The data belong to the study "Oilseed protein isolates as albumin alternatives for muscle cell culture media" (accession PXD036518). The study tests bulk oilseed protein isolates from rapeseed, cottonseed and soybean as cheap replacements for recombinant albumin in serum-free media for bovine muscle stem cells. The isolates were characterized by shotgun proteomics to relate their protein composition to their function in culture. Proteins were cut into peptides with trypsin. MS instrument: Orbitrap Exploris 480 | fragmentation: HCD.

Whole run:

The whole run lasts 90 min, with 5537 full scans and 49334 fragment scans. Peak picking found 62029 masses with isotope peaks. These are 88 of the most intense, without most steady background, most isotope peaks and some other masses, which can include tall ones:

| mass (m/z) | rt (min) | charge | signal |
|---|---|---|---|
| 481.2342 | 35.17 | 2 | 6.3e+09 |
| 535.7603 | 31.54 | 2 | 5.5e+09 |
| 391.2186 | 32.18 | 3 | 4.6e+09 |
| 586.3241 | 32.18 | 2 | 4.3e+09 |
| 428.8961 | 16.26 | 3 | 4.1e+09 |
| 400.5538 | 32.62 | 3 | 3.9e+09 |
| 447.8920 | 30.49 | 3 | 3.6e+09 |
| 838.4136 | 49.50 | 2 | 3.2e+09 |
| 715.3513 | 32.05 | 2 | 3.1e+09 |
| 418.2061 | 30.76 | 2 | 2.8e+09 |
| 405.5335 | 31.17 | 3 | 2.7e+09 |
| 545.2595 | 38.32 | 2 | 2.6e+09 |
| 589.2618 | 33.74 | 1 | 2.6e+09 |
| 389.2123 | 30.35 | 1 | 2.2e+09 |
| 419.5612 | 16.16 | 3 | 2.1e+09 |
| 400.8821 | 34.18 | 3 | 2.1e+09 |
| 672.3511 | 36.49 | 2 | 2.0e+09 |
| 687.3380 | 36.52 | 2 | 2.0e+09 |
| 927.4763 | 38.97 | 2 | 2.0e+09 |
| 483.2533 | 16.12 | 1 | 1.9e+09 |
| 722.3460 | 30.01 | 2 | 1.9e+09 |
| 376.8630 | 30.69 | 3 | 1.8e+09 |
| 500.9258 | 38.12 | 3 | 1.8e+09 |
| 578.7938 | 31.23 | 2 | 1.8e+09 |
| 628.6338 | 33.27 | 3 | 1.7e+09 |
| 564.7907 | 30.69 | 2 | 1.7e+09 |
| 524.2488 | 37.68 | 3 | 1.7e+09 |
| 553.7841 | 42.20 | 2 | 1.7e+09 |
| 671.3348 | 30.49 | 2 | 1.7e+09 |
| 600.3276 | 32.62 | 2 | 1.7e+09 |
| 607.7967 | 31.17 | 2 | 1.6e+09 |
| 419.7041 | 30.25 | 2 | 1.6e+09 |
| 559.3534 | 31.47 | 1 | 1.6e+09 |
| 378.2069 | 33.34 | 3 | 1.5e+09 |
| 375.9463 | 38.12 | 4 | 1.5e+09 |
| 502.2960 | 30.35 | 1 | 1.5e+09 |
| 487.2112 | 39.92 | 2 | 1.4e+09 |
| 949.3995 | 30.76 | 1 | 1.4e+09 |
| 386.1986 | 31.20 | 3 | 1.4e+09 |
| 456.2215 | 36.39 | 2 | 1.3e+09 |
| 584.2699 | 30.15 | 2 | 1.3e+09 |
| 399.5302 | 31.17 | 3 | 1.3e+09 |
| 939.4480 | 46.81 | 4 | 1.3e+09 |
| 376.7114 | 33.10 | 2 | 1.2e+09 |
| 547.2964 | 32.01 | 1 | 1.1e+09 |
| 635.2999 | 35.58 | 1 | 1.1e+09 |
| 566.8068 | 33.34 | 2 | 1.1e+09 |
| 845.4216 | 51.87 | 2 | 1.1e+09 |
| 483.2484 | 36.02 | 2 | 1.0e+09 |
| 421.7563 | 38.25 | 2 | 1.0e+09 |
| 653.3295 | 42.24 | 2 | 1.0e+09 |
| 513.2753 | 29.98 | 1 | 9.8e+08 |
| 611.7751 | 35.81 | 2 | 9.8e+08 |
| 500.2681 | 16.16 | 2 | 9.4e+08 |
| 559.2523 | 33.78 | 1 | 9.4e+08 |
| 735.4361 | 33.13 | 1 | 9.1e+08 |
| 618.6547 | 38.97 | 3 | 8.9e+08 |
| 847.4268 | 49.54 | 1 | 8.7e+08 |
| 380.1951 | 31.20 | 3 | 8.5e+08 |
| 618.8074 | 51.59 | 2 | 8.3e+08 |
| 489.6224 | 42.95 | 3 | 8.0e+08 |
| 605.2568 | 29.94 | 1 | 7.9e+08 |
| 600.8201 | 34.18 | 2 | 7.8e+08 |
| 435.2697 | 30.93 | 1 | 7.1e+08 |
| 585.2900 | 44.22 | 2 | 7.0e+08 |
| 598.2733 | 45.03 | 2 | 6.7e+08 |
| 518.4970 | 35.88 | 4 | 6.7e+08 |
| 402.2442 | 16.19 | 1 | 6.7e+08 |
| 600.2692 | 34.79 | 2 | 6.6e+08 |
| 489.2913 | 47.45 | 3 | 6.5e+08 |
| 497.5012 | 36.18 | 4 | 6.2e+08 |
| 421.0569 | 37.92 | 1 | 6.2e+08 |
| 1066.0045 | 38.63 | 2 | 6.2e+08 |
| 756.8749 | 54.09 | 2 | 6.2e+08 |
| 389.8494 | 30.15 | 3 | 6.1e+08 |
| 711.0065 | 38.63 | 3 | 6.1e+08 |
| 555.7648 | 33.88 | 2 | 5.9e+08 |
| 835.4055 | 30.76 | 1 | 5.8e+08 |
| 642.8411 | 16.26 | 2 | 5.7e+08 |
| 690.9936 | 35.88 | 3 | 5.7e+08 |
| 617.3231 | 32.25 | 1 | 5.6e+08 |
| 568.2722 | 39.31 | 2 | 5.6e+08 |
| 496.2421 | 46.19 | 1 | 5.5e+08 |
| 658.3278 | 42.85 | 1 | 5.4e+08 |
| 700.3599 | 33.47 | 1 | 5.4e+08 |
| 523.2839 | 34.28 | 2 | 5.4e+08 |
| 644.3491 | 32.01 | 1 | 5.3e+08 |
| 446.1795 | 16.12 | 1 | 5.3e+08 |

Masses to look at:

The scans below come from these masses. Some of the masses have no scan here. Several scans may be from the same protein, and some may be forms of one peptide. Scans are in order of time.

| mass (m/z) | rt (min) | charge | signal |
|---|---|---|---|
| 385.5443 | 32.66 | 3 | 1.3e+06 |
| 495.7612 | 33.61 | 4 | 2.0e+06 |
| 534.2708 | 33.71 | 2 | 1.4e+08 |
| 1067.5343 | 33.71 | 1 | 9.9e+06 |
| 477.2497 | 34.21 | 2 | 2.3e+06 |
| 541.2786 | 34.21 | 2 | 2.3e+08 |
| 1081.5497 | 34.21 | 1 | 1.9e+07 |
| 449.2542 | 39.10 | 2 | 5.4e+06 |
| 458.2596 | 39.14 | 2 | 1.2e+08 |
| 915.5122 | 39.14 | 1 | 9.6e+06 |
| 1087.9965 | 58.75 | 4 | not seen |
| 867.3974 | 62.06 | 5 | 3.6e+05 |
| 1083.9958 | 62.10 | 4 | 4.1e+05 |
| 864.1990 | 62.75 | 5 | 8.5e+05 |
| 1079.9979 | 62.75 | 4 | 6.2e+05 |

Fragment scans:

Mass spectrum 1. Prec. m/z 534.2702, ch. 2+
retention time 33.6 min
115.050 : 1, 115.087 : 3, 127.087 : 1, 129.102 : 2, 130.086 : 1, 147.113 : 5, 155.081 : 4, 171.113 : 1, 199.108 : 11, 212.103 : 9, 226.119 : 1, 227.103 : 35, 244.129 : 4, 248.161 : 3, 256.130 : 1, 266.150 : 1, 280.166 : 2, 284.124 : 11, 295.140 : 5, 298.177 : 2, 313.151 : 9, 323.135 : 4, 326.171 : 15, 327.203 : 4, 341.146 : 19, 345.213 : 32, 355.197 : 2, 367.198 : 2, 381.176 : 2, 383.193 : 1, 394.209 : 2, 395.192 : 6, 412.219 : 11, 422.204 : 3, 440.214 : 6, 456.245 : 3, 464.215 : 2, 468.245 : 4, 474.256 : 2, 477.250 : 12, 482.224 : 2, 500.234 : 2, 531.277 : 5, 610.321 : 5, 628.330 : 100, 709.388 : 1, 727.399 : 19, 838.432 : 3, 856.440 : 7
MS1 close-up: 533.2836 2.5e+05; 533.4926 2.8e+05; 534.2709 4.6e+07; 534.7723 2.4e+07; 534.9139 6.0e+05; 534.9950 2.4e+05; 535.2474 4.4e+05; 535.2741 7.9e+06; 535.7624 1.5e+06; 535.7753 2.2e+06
Assignments:
- 115.050: b2
- 127.087: int GP-CO
- 129.102: y1-H2O
- 130.086: y1-NH3
- 147.113: y1
- 155.081: int GP
- 171.113: int PT-CO
- 199.108: int PT
- 212.103: b3
- 227.103: int PE
- 248.161: y2
- 284.124: int GPE
- 313.151: a4
- 323.135: b4-H2O
- 326.171: int PEV
- 327.203: y3-H2O
- 341.146: b4
- 345.213: y3
- 355.197: y7-H2O++
- 381.176: int PGEP
- 383.193: int GPEV
- 412.219: a5
- 422.204: b5-H2O
- 440.214: b5
- 456.245: y4-H2O
- 468.245: y9-H2O++
- 474.256: y4
- 477.250: y9++
- 482.224: int PGEPT
- 531.277: y5
- 610.321: y6-H2O
- 628.330: y6
- 709.388: y7-H2O
- 727.399: y7
- 838.432: y8-H2O
- 856.440: y8
Peptide candidates:
- GGPEVPGEPTK, probability 99%
Source protein: a variant or close relative of BnaC05g03600D protein (BnaC05g03600D, A0A078FAS4)

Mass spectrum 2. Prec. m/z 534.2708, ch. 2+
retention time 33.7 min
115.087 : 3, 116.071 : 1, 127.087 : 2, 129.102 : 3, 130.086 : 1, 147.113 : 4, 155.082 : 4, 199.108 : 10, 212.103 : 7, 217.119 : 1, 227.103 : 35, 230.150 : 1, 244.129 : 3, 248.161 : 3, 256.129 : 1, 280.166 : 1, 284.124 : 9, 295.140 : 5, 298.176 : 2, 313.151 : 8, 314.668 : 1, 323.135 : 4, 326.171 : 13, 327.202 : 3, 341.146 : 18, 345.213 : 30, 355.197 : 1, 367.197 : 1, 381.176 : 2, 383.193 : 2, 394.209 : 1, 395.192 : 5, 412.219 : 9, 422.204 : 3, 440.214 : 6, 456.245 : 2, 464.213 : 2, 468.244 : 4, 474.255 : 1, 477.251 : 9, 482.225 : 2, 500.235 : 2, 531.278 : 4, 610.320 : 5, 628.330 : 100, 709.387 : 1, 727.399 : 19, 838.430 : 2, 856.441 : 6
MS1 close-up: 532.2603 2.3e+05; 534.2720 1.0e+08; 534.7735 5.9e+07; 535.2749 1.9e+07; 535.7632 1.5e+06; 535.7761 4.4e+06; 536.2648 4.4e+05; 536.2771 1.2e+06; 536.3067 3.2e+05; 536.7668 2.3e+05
Same precursor as scan 1 and at about the same time. Recurring here: scan 1's y2, y3, y4, y5, y6, y7, y8 and y9++.
Assignments:
- 127.087: int GP-CO
- 129.102: y1-H2O
- 130.086: y1-NH3
- 147.113: y1
- 155.082: int GP
- 199.108: int PT
- 212.103: b3
- 227.103: int PE
- 230.150: y2-H2O
- 248.161: y2
- 284.124: int GPE
- 313.151: a4
- 314.668: y6++
- 323.135: b4-H2O
- 326.171: int PEV
- 327.202: y3-H2O
- 341.146: b4
- 345.213: y3
- 355.197: y7-H2O++
- 381.176: int PGEP
- 383.193: int GPEV
- 412.219: a5
- 422.204: b5-H2O
- 440.214: b5
- 456.245: y4-H2O
- 468.244: y9-H2O++
- 474.255: y4
- 477.251: y9++
- 482.225: int PGEPT
- 531.278: y5
- 610.320: y6-H2O
- 628.330: y6
- 709.387: y7-H2O
- 727.399: y7
- 838.430: y8-H2O
- 856.441: y8
Peptide candidates:
- GGPEVPGEPTK, probability 99%
Source protein: a variant or close relative of BnaC05g03600D protein (BnaC05g03600D, A0A078FAS4)

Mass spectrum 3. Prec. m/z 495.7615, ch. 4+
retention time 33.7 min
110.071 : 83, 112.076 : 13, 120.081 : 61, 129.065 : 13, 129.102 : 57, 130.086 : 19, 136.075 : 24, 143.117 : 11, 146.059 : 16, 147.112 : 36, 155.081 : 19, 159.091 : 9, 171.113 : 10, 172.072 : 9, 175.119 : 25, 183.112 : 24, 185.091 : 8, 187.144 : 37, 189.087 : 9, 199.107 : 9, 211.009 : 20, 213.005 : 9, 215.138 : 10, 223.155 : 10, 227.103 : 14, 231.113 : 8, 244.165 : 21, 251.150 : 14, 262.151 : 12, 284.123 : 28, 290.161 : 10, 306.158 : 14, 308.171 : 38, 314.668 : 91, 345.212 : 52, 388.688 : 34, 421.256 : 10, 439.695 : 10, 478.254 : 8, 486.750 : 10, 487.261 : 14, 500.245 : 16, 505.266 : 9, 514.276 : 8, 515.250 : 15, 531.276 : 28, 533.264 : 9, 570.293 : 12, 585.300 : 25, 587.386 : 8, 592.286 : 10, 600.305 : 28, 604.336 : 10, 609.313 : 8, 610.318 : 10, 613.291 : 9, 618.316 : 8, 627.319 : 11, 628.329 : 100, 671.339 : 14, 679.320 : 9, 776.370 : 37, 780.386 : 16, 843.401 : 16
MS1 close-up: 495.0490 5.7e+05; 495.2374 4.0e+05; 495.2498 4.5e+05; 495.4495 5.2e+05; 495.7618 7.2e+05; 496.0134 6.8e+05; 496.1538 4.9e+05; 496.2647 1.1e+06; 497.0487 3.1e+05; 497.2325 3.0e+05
Assignments:
- 110.071: imm(H)
- 129.065: int AG
- 129.102: y1-H2O
- 130.086: y1-NH3
- 143.117: a2
- 147.112: y1
- 155.081: int GP
- 171.113: b2
- 189.087: int ST
- 199.107: int PT
- 223.155: int HL-CO
- 227.103: int PE
- 251.150: int HL
- 284.123: int GPE
- 290.161: b3-H2O
- 306.158: y6-NH3++
- 308.171: b3
- 314.668: y6++
- 345.212: y3
- 421.256: b4
- 505.266: b9-H2O++
- 514.276: b9++
- 531.276: y5
- 610.318: y6-H2O
- 618.316: b11-H2O++
- 627.319: b11++
- 628.329: y6
- 780.386: y14++
Peptide candidates:
- AVHLSTK[Hex]AGPEVPGEPTK, probability 55%
- anything else, probability 45%
Source protein: BnaC05g03600D protein (BnaC05g03600D, A0A078FAS4), if the peptide is right

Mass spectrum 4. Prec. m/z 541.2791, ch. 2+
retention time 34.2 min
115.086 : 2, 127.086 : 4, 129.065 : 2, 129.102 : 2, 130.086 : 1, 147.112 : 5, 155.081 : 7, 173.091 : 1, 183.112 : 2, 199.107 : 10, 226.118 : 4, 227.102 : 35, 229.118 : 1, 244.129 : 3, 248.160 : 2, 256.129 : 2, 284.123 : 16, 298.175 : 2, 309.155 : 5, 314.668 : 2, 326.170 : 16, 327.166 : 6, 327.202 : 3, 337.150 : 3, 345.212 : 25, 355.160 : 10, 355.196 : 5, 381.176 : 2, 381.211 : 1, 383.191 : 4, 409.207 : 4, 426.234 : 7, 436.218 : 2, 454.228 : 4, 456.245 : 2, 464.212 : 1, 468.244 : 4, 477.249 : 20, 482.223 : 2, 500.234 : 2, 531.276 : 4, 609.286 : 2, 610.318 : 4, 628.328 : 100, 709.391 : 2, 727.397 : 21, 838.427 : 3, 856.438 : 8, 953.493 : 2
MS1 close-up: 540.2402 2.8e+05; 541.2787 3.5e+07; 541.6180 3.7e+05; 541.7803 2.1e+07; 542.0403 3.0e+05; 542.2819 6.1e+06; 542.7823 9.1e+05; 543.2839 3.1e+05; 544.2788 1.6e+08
Assignments:
- 127.086: int GP-CO
- 129.065: b2
- 129.102: y1-H2O
- 130.086: y1-NH3
- 147.112: y1
- 155.081: int GP
- 199.107: int PT
- 226.118: b3
- 227.102: int PE
- 229.118: int EV
- 248.160: y2
- 284.123: int GPE
- 314.668: y6++
- 326.170: int PEV
- 327.166: a4
- 327.202: y3-H2O
- 337.150: b4-H2O
- 345.212: y3
- 355.160: b4
- 355.196: y7-H2O++
- 381.176: int PGEP
- 383.191: int GPEV
- 426.234: a5
- 436.218: b5-H2O
- 454.228: b5
- 456.245: y4-H2O
- 468.244: y9-H2O++
- 477.249: y9++
- 482.223: int PGEPT
- 531.276: y5
- 609.286: int PEVPGE
- 610.318: y6-H2O
- 628.328: y6
- 709.391: y7-H2O
- 727.397: y7
- 838.427: y8-H2O
- 856.438: y8
- 953.493: y9
Peptide candidates:
- AGPEVPGEPTK, probability 99%
Source protein: BnaC05g03600D protein (BnaC05g03600D, A0A078FAS4)

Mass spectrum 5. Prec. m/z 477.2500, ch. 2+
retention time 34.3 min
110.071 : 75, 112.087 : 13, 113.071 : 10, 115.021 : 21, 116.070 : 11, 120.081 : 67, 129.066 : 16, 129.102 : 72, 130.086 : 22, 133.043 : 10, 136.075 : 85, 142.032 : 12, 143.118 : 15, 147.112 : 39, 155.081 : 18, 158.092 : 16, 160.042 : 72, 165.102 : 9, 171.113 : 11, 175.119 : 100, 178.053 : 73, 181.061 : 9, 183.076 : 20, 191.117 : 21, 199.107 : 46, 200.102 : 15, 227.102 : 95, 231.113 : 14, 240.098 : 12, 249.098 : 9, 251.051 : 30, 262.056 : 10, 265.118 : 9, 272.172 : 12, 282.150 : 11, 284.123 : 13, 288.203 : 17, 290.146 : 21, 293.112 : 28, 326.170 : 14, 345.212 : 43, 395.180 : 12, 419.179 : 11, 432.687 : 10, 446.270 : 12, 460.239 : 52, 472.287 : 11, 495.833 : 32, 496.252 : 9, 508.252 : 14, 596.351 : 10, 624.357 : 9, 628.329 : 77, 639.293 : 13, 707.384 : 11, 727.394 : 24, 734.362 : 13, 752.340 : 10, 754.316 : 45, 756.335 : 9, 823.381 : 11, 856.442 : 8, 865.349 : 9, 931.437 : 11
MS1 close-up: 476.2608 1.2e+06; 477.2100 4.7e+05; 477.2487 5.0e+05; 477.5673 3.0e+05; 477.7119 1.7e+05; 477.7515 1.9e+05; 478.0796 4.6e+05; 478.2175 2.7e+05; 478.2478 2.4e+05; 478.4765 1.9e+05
Against scan 1, the neutral mass is about 114.04 Da lighter. The peaks in common include that scan's y1, y3, y6, y7 and y8. Shifted by that mass: scan 1's b4 to 227.102 (b2 here), b5 to 326.170 (b3 here).
Assignments:
- 129.102: y1-H2O
- 130.086: y1-NH3
- 147.112: y1
- 199.107: a2
- 227.102: b2
- 284.123: int PGE
- 326.170: b3
- 345.212: y3
- 628.329: y6
- 727.394: y7
- 856.442: y8
Peptide candidates:
- PEVPGEPTK, probability 99%
Source protein: BnaC05g03600D protein (BnaC05g03600D, A0A078FAS4)

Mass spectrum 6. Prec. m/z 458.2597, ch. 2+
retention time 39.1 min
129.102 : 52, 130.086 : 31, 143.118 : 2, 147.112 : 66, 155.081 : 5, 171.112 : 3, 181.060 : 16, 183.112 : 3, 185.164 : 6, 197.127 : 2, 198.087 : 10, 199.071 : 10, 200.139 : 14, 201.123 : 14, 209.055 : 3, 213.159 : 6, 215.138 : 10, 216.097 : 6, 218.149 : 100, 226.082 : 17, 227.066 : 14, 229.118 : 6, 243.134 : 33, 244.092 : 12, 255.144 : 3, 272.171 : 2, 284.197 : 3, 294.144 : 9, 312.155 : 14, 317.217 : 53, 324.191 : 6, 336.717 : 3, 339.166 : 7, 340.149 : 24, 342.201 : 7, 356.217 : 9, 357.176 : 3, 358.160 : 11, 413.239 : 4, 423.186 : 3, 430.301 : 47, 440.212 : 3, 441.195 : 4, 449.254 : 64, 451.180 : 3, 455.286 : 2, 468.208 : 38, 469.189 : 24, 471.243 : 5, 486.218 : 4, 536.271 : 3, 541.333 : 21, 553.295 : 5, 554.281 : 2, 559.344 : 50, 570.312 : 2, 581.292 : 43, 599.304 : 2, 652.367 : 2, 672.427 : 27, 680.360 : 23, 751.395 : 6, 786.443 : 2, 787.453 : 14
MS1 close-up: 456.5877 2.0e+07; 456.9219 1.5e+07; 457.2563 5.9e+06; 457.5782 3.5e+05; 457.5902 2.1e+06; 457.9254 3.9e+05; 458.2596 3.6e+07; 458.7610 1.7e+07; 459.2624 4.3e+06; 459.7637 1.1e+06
Assignments:
- 129.102: y1-H2O
- 130.086: y1-NH3
- 143.118: int VA-CO
- 147.112: y1
- 171.112: int VA
- 185.164: int IV-CO
- 200.139: y2-H2O
- 201.123: y2-NH3
- 213.159: int IV
- 215.138: int LE-CO
- 216.097: a2
- 218.149: y2
- 226.082: b2-H2O
- 227.066: b2-NH3
- 229.118: int DL
- 243.134: int LE
- 244.092: b2
- 284.197: int IVA
- 317.217: y3
- 324.191: int EIV-H2O
- 336.717: y6++
- 339.166: b3-H2O
- 340.149: b3-NH3
- 342.201: int EIV
- 356.217: int LEI
- 357.176: b3
- 358.160: int DLE
- 413.239: int EIVA
- 430.301: y4
- 449.254: p-H2O++
- 455.286: int LEIV
- 468.208: b4-H2O
- 469.189: b4-NH3
- 471.243: int DLEI
- 486.218: b4
- 541.333: y5-H2O
- 559.344: y5
- 581.292: b5-H2O
- 599.304: b5
- 672.427: y6
- 680.360: b6-H2O
- 751.395: b7-H2O
- 787.453: y7
Peptide candidates:
- QDLEIVAK, probability 99%
Source protein: a variant or close relative of BnaC05g03600D protein (BnaC05g03600D, A0A078FAS4)

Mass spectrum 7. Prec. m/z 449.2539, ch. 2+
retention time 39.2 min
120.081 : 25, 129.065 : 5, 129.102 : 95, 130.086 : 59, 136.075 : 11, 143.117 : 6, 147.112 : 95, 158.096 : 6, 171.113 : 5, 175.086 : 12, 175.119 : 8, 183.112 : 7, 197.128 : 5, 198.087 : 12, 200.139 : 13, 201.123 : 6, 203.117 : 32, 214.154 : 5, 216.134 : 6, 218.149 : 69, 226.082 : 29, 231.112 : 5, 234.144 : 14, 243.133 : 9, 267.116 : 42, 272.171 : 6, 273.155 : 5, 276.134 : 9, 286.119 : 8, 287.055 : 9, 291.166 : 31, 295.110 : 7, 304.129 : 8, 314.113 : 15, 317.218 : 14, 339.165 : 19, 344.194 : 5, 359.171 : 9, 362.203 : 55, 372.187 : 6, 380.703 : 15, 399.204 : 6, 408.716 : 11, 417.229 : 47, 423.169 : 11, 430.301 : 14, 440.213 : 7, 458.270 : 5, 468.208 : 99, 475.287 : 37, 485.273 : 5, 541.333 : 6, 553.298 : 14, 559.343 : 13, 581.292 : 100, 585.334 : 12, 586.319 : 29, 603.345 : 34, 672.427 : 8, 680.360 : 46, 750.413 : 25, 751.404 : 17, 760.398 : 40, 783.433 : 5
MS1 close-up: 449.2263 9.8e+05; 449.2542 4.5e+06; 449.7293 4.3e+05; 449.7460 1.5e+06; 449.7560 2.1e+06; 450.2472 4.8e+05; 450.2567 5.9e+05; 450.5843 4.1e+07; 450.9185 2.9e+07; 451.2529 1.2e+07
Against scan 6, the neutral mass is about 18.01 Da lighter. The peaks in common include that scan's y1, y2, y3, y4, y5 and y6. Shifted by that mass: scan 6's b2 to 226.082, b3 to 339.165, b4 to 468.208, b5 to 581.292.
Assignments:
- 129.102: y1-H2O
- 130.086: y1-NH3
- 143.117: int VA-CO
- 147.112: y1
- 171.113: int VA
- 198.087: a2
- 200.139: y2-H2O
- 201.123: y2-NH3
- 218.149: y2
- 226.082: b2
- 243.133: int LE
- 317.218: y3
- 339.165: b3
- 430.301: y4
- 440.213: a4
- 468.208: b4
- 541.333: y5-H2O
- 553.298: a5
- 559.343: y5
- 581.292: b5
- 672.427: y6
- 680.360: b6
- 751.404: b7
Peptide candidates:
- QD[Dehydrated]LEIVAK, probability 90%
Source protein: a variant or close relative of BnaC05g03600D protein (BnaC05g03600D, A0A078FAS4)

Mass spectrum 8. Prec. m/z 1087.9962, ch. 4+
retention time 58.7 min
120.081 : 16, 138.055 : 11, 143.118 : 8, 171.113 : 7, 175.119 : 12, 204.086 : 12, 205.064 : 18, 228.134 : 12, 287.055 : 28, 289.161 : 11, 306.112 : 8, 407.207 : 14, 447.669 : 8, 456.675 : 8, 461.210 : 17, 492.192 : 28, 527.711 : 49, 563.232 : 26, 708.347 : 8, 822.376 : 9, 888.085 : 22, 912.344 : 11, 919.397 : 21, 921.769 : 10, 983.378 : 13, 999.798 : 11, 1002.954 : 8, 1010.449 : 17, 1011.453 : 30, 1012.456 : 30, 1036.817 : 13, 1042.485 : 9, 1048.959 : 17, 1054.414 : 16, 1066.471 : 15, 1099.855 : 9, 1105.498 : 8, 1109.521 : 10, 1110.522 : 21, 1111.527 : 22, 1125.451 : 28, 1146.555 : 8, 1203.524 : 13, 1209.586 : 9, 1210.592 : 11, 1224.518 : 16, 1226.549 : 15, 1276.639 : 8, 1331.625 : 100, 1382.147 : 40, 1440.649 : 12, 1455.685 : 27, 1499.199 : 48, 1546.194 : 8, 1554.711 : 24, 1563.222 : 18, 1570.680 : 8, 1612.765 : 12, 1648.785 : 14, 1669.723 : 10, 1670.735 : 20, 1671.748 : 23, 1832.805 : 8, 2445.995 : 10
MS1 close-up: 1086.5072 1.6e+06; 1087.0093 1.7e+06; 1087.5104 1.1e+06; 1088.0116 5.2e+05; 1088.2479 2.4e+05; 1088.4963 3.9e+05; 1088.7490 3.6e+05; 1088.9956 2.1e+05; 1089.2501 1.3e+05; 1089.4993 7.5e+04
Assignments:
- 120.081: imm(F)
- 175.119: y1
- 205.064: b2
- 228.134: int VQ
- 306.112: b3
- 407.207: y3
- 888.085: y21+++
- 912.344: b9
- 919.397: y7
- 921.769: y22+++
- 983.378: b10
- 999.798: y24+++
- 1042.485: y25+++
- 1048.959: y16++
- 1054.414: b11
- 1066.471: y8
- 1105.498: y17++
- 1125.451: b12
- 1146.555: y29+++
- 1203.524: y9
- 1224.518: b13
- 1226.549: y19++
- 1331.625: y21++
- 1382.147: y22++
- 1455.685: y23++
- 1499.199: y24++
- 1554.711: y25-NH3++
- 1563.222: y25++
- 1612.765: y26++
- 1669.723: b17-H2O
Peptide candidates:
- M[Oxidation]GTSM[Oxidation]VDSAAAAVQSFTPINQIHQHLC[Carbamidomethyl]AFHFYAYDMTR, probability 99%
Source protein: BnaC05g03600D protein (BnaC05g03600D, A0A078FAS4)
Looks chimeric with: GILGYTEDDVVSTDFVGDNR [z=2] - b2 171.113, y2 289.161, y4 461.210, y7 822.376, y9 1010.449, y10 1109.521

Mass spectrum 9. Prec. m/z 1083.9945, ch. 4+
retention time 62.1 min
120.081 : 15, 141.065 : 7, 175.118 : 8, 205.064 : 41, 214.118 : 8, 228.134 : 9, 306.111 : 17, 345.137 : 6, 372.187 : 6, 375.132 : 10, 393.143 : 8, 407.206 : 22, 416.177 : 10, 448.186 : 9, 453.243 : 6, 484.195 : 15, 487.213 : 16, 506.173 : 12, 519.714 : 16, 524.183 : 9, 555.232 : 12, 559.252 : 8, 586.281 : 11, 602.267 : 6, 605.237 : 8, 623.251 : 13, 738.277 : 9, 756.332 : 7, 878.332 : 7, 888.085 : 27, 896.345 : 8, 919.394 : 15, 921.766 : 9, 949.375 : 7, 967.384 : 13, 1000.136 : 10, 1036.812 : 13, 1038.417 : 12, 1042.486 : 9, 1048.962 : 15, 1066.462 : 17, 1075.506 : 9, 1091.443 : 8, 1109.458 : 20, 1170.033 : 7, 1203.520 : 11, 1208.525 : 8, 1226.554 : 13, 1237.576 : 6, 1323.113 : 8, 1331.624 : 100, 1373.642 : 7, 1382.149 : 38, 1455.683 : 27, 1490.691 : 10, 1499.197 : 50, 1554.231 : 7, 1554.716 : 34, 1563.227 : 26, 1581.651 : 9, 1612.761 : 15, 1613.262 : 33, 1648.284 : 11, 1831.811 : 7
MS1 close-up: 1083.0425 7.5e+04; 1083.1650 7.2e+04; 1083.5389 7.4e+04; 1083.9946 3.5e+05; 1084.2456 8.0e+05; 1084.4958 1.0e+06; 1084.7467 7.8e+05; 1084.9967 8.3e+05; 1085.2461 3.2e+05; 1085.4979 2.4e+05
Compared with scan 8, the neutral mass is about 16.01 Da lighter. Shared peaks include scan 8's y21+++, y22++, y22+++, y23++, y24++, y25++, y25+++ and y26++. Moved by the same mass: scan 8's b9 to 896.345, b10 to 967.384, b11 to 1038.417, b12 to 1109.458, b13 to 1208.525.
Assignments:
- 120.081: imm(F)
- 141.065: b2-CH4SO
- 175.118: y1
- 205.064: b2
- 214.118: int AAA
- 228.134: int VQ
- 306.111: b3
- 345.137: int DSAA
- 375.132: b4-H2O
- 393.143: b4
- 407.206: y3
- 453.243: int PINQ
- 506.173: b5-H2O
- 524.183: b5
- 559.252: b6-CH4SO
- 602.267: y9++
- 605.237: b6-H2O
- 623.251: b6
- 738.277: b7
- 756.332: y6
- 878.332: b9-H2O
- 888.085: y21+++
- 896.345: b9
- 919.394: y7
- 921.766: y22+++
- 949.375: b10-H2O
- 967.384: b10
- 1038.417: b11
- 1042.486: y25+++
- 1048.962: y16++
- 1066.462: y8
- 1075.506: y26+++
- 1091.443: b12-H2O
- 1109.458: b12
- 1203.520: y9
- 1208.525: b13
- 1226.554: y19++
- 1237.576: y32+++
- 1323.113: y21-NH3++
- 1331.624: y21++
- 1373.642: y22-NH3++
- 1382.149: y22++
- 1455.683: y23++
- 1490.691: y24-NH3++
- 1499.197: y24++
- 1554.231: y25-H2O++
- 1554.716: y25-NH3++
- 1563.227: y25++
- 1581.651: y12
- 1612.761: y26++
- 1613.262: y26++ 13C
- 1648.284: y27++
- 1831.811: y14
Peptide candidates:
- M[Oxidation]GTSMVDSAAAAVQSFTPINQIHQHLC[Carbamidomethyl]AFHFYAYDMTR, probability 99%
Source protein: BnaC05g03600D protein (BnaC05g03600D, A0A078FAS4)

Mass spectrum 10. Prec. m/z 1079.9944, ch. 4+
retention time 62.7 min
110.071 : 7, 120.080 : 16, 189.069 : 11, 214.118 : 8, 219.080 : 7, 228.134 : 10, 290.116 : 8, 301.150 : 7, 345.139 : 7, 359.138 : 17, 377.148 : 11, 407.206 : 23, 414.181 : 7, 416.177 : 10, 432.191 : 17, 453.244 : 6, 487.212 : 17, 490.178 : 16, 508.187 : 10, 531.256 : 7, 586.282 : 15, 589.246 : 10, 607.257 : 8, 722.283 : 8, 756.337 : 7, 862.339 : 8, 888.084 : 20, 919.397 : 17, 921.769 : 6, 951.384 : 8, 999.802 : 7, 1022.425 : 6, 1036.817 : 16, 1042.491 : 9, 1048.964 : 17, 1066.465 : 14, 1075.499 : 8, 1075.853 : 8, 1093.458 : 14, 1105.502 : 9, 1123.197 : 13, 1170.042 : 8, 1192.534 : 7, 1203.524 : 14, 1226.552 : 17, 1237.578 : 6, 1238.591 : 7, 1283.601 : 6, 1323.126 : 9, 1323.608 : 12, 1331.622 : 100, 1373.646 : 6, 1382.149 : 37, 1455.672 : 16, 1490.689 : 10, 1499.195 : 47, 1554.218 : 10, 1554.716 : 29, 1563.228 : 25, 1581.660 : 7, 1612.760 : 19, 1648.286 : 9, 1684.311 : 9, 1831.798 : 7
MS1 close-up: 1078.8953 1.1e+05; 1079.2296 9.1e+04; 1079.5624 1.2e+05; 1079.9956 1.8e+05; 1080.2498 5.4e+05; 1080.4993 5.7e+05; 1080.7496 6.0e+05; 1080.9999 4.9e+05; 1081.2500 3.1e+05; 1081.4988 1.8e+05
Compared with scan 9, this peptide measures about 16.00 Da lighter. Recurring here: scan 9's y23++, y24++, y25++, y25+++, y26++, y26+++, y27++ and y32+++. Shifted by that mass: scan 9's b2 to 189.069, b3 to 290.116, b4 to 377.148, b5 to 508.187, b6 to 607.257.
Assignments:
- 110.071: imm(H)
- 120.080: imm(F)
- 189.069: b2
- 214.118: int AAA
- 219.080: int SM
- 228.134: int VQ
- 290.116: b3
- 301.150: int SAAA
- 345.139: int DSAA
- 359.138: b4-H2O
- 377.148: b4
- 407.206: y3
- 453.244: int PINQ
- 490.178: b5-H2O
- 508.187: b5
- 589.246: b6-H2O
- 607.257: b6
- 722.283: b7
- 756.337: y6
- 862.339: b9-H2O
- 888.084: y21+++
- 919.397: y7
- 921.769: y22+++
- 951.384: b10
- 999.802: y24+++
- 1022.425: b11
- 1042.491: y25+++
- 1048.964: y16++
- 1066.465: y8
- 1075.499: y26+++
- 1093.458: b12
- 1105.502: y17++
- 1192.534: b13
- 1203.524: y9
- 1226.552: y19++
- 1237.578: y32+++
- 1331.622: y21++
- 1373.646: y22-NH3++
- 1382.149: y22++
- 1455.672: y23++
- 1490.689: y24-NH3++
- 1499.195: y24++
- 1554.218: y25-H2O++
- 1554.716: y25-H2O++ 13C
- 1563.228: y25++
- 1581.660: y12
- 1612.760: y26++
- 1648.286: y27++
- 1831.798: y14
Peptide candidates:
- MGTSMVDSAAAAVQSFTPINQIHQHLC[Carbamidomethyl]AFHFYAYDMTR, probability 99%
Source protein: BnaC05g03600D protein (BnaC05g03600D, A0A078FAS4)

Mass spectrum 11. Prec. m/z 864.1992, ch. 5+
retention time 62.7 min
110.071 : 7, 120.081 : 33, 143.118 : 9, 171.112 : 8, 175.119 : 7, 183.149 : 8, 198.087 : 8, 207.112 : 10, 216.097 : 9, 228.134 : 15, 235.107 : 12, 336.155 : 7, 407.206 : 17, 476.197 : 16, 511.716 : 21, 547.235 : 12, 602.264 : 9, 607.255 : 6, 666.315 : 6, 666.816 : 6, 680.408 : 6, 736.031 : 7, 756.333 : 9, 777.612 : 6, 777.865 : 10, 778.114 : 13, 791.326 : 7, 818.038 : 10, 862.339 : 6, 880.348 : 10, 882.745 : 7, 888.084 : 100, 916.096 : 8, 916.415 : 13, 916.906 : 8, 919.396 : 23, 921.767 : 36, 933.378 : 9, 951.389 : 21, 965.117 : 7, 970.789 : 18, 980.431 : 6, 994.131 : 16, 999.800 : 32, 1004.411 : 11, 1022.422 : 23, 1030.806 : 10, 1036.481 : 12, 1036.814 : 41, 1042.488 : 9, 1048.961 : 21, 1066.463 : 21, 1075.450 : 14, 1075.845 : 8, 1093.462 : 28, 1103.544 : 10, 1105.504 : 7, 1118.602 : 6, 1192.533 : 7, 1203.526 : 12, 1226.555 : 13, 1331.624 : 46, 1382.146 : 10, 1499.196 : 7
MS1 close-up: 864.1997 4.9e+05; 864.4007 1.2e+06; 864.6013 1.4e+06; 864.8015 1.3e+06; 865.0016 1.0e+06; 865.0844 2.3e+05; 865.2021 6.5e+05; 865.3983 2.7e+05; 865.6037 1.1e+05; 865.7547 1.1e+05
Same neutral mass as scan 10, at another charge and at about the same time. Recurring here: that scan's y19++, y21++, y21+++, y22++, y22+++, y24++, y24+++ and y25+++.
Assignments:
- 110.071: imm(H)
- 120.081: imm(F)
- 143.118: int AV-CO
- 171.112: int AV
- 175.119: y1
- 198.087: int QS-H2O
- 207.112: int SF-CO
- 216.097: int QS
- 228.134: int VQ
- 235.107: int SF
- 336.155: int SFT
- 407.206: y3
- 602.264: y9++
- 607.255: b6
- 756.333: y6
- 791.326: y12++
- 818.038: y19+++
- 862.339: b9-H2O
- 880.348: b9
- 888.084: y21+++
- 919.396: y7
- 921.767: y22+++
- 933.378: b10-H2O
- 951.389: b10
- 970.789: y23+++
- 980.431: y15++
- 999.800: y24+++
- 1004.411: b11-H2O
- 1022.422: b11
- 1042.488: y25+++
- 1048.961: y16++
- 1066.463: y8
- 1075.450: b12-H2O
- 1093.462: b12
- 1105.504: y17++
- 1192.533: b13
- 1203.526: y9
- 1226.555: y19++
- 1331.624: y21++
- 1382.146: y22++
- 1499.196: y24++
Peptide candidates:
- MGTSMVDSAAAAVQSFTPINQIHQHLC[Carbamidomethyl]AFHFYAYDMTR, probability 99%
Source protein: BnaC05g03600D protein (BnaC05g03600D, A0A078FAS4)

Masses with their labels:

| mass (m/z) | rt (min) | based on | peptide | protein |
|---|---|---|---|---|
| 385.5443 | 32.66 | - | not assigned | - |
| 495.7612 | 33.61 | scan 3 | AVHLSTK[Hex]AGPEVPGEPTK (uncertain) | BnaC05g03600D protein (A0A078FAS4), if the peptide is right |
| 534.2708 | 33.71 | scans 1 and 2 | GGPEVPGEPTK | a variant or close relative of BnaC05g03600D protein (A0A078FAS4) |
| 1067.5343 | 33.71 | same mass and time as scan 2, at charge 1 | GGPEVPGEPTK | a variant or close relative of BnaC05g03600D protein (A0A078FAS4) |
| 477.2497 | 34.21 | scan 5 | PEVPGEPTK | BnaC05g03600D protein (A0A078FAS4) |
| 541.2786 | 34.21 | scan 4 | AGPEVPGEPTK | BnaC05g03600D protein (A0A078FAS4) |
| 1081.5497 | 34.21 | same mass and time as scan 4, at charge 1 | AGPEVPGEPTK | BnaC05g03600D protein (A0A078FAS4) |
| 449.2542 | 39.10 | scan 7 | QD[Dehydrated]LEIVAK | a variant or close relative of BnaC05g03600D protein (A0A078FAS4) |
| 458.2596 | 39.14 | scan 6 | QDLEIVAK | a variant or close relative of BnaC05g03600D protein (A0A078FAS4) |
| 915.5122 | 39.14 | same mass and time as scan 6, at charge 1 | QDLEIVAK | a variant or close relative of BnaC05g03600D protein (A0A078FAS4) |
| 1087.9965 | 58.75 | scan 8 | M[Oxidation]GTSM[Oxidation]VDSAAAAVQSFTPINQIHQHLC[Carbamidomethyl]AFHFYAYDMTR | BnaC05g03600D protein (A0A078FAS4) |
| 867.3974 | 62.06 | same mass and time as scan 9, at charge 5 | M[Oxidation]GTSMVDSAAAAVQSFTPINQIHQHLC[Carbamidomethyl]AFHFYAYDMTR | BnaC05g03600D protein (A0A078FAS4) |
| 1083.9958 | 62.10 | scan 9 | M[Oxidation]GTSMVDSAAAAVQSFTPINQIHQHLC[Carbamidomethyl]AFHFYAYDMTR | BnaC05g03600D protein (A0A078FAS4) |
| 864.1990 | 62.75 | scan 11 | MGTSMVDSAAAAVQSFTPINQIHQHLC[Carbamidomethyl]AFHFYAYDMTR | BnaC05g03600D protein (A0A078FAS4) |
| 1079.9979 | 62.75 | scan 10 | MGTSMVDSAAAAVQSFTPINQIHQHLC[Carbamidomethyl]AFHFYAYDMTR | BnaC05g03600D protein (A0A078FAS4) |

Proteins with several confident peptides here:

- Scans 1, 2, 4, 5, 6, 7, 8, 9, 10 and 11: 5 peptides of BnaC05g03600D protein (BnaC05g03600D, A0A078FAS4) or of its close relatives. Scan 3 may belong here too.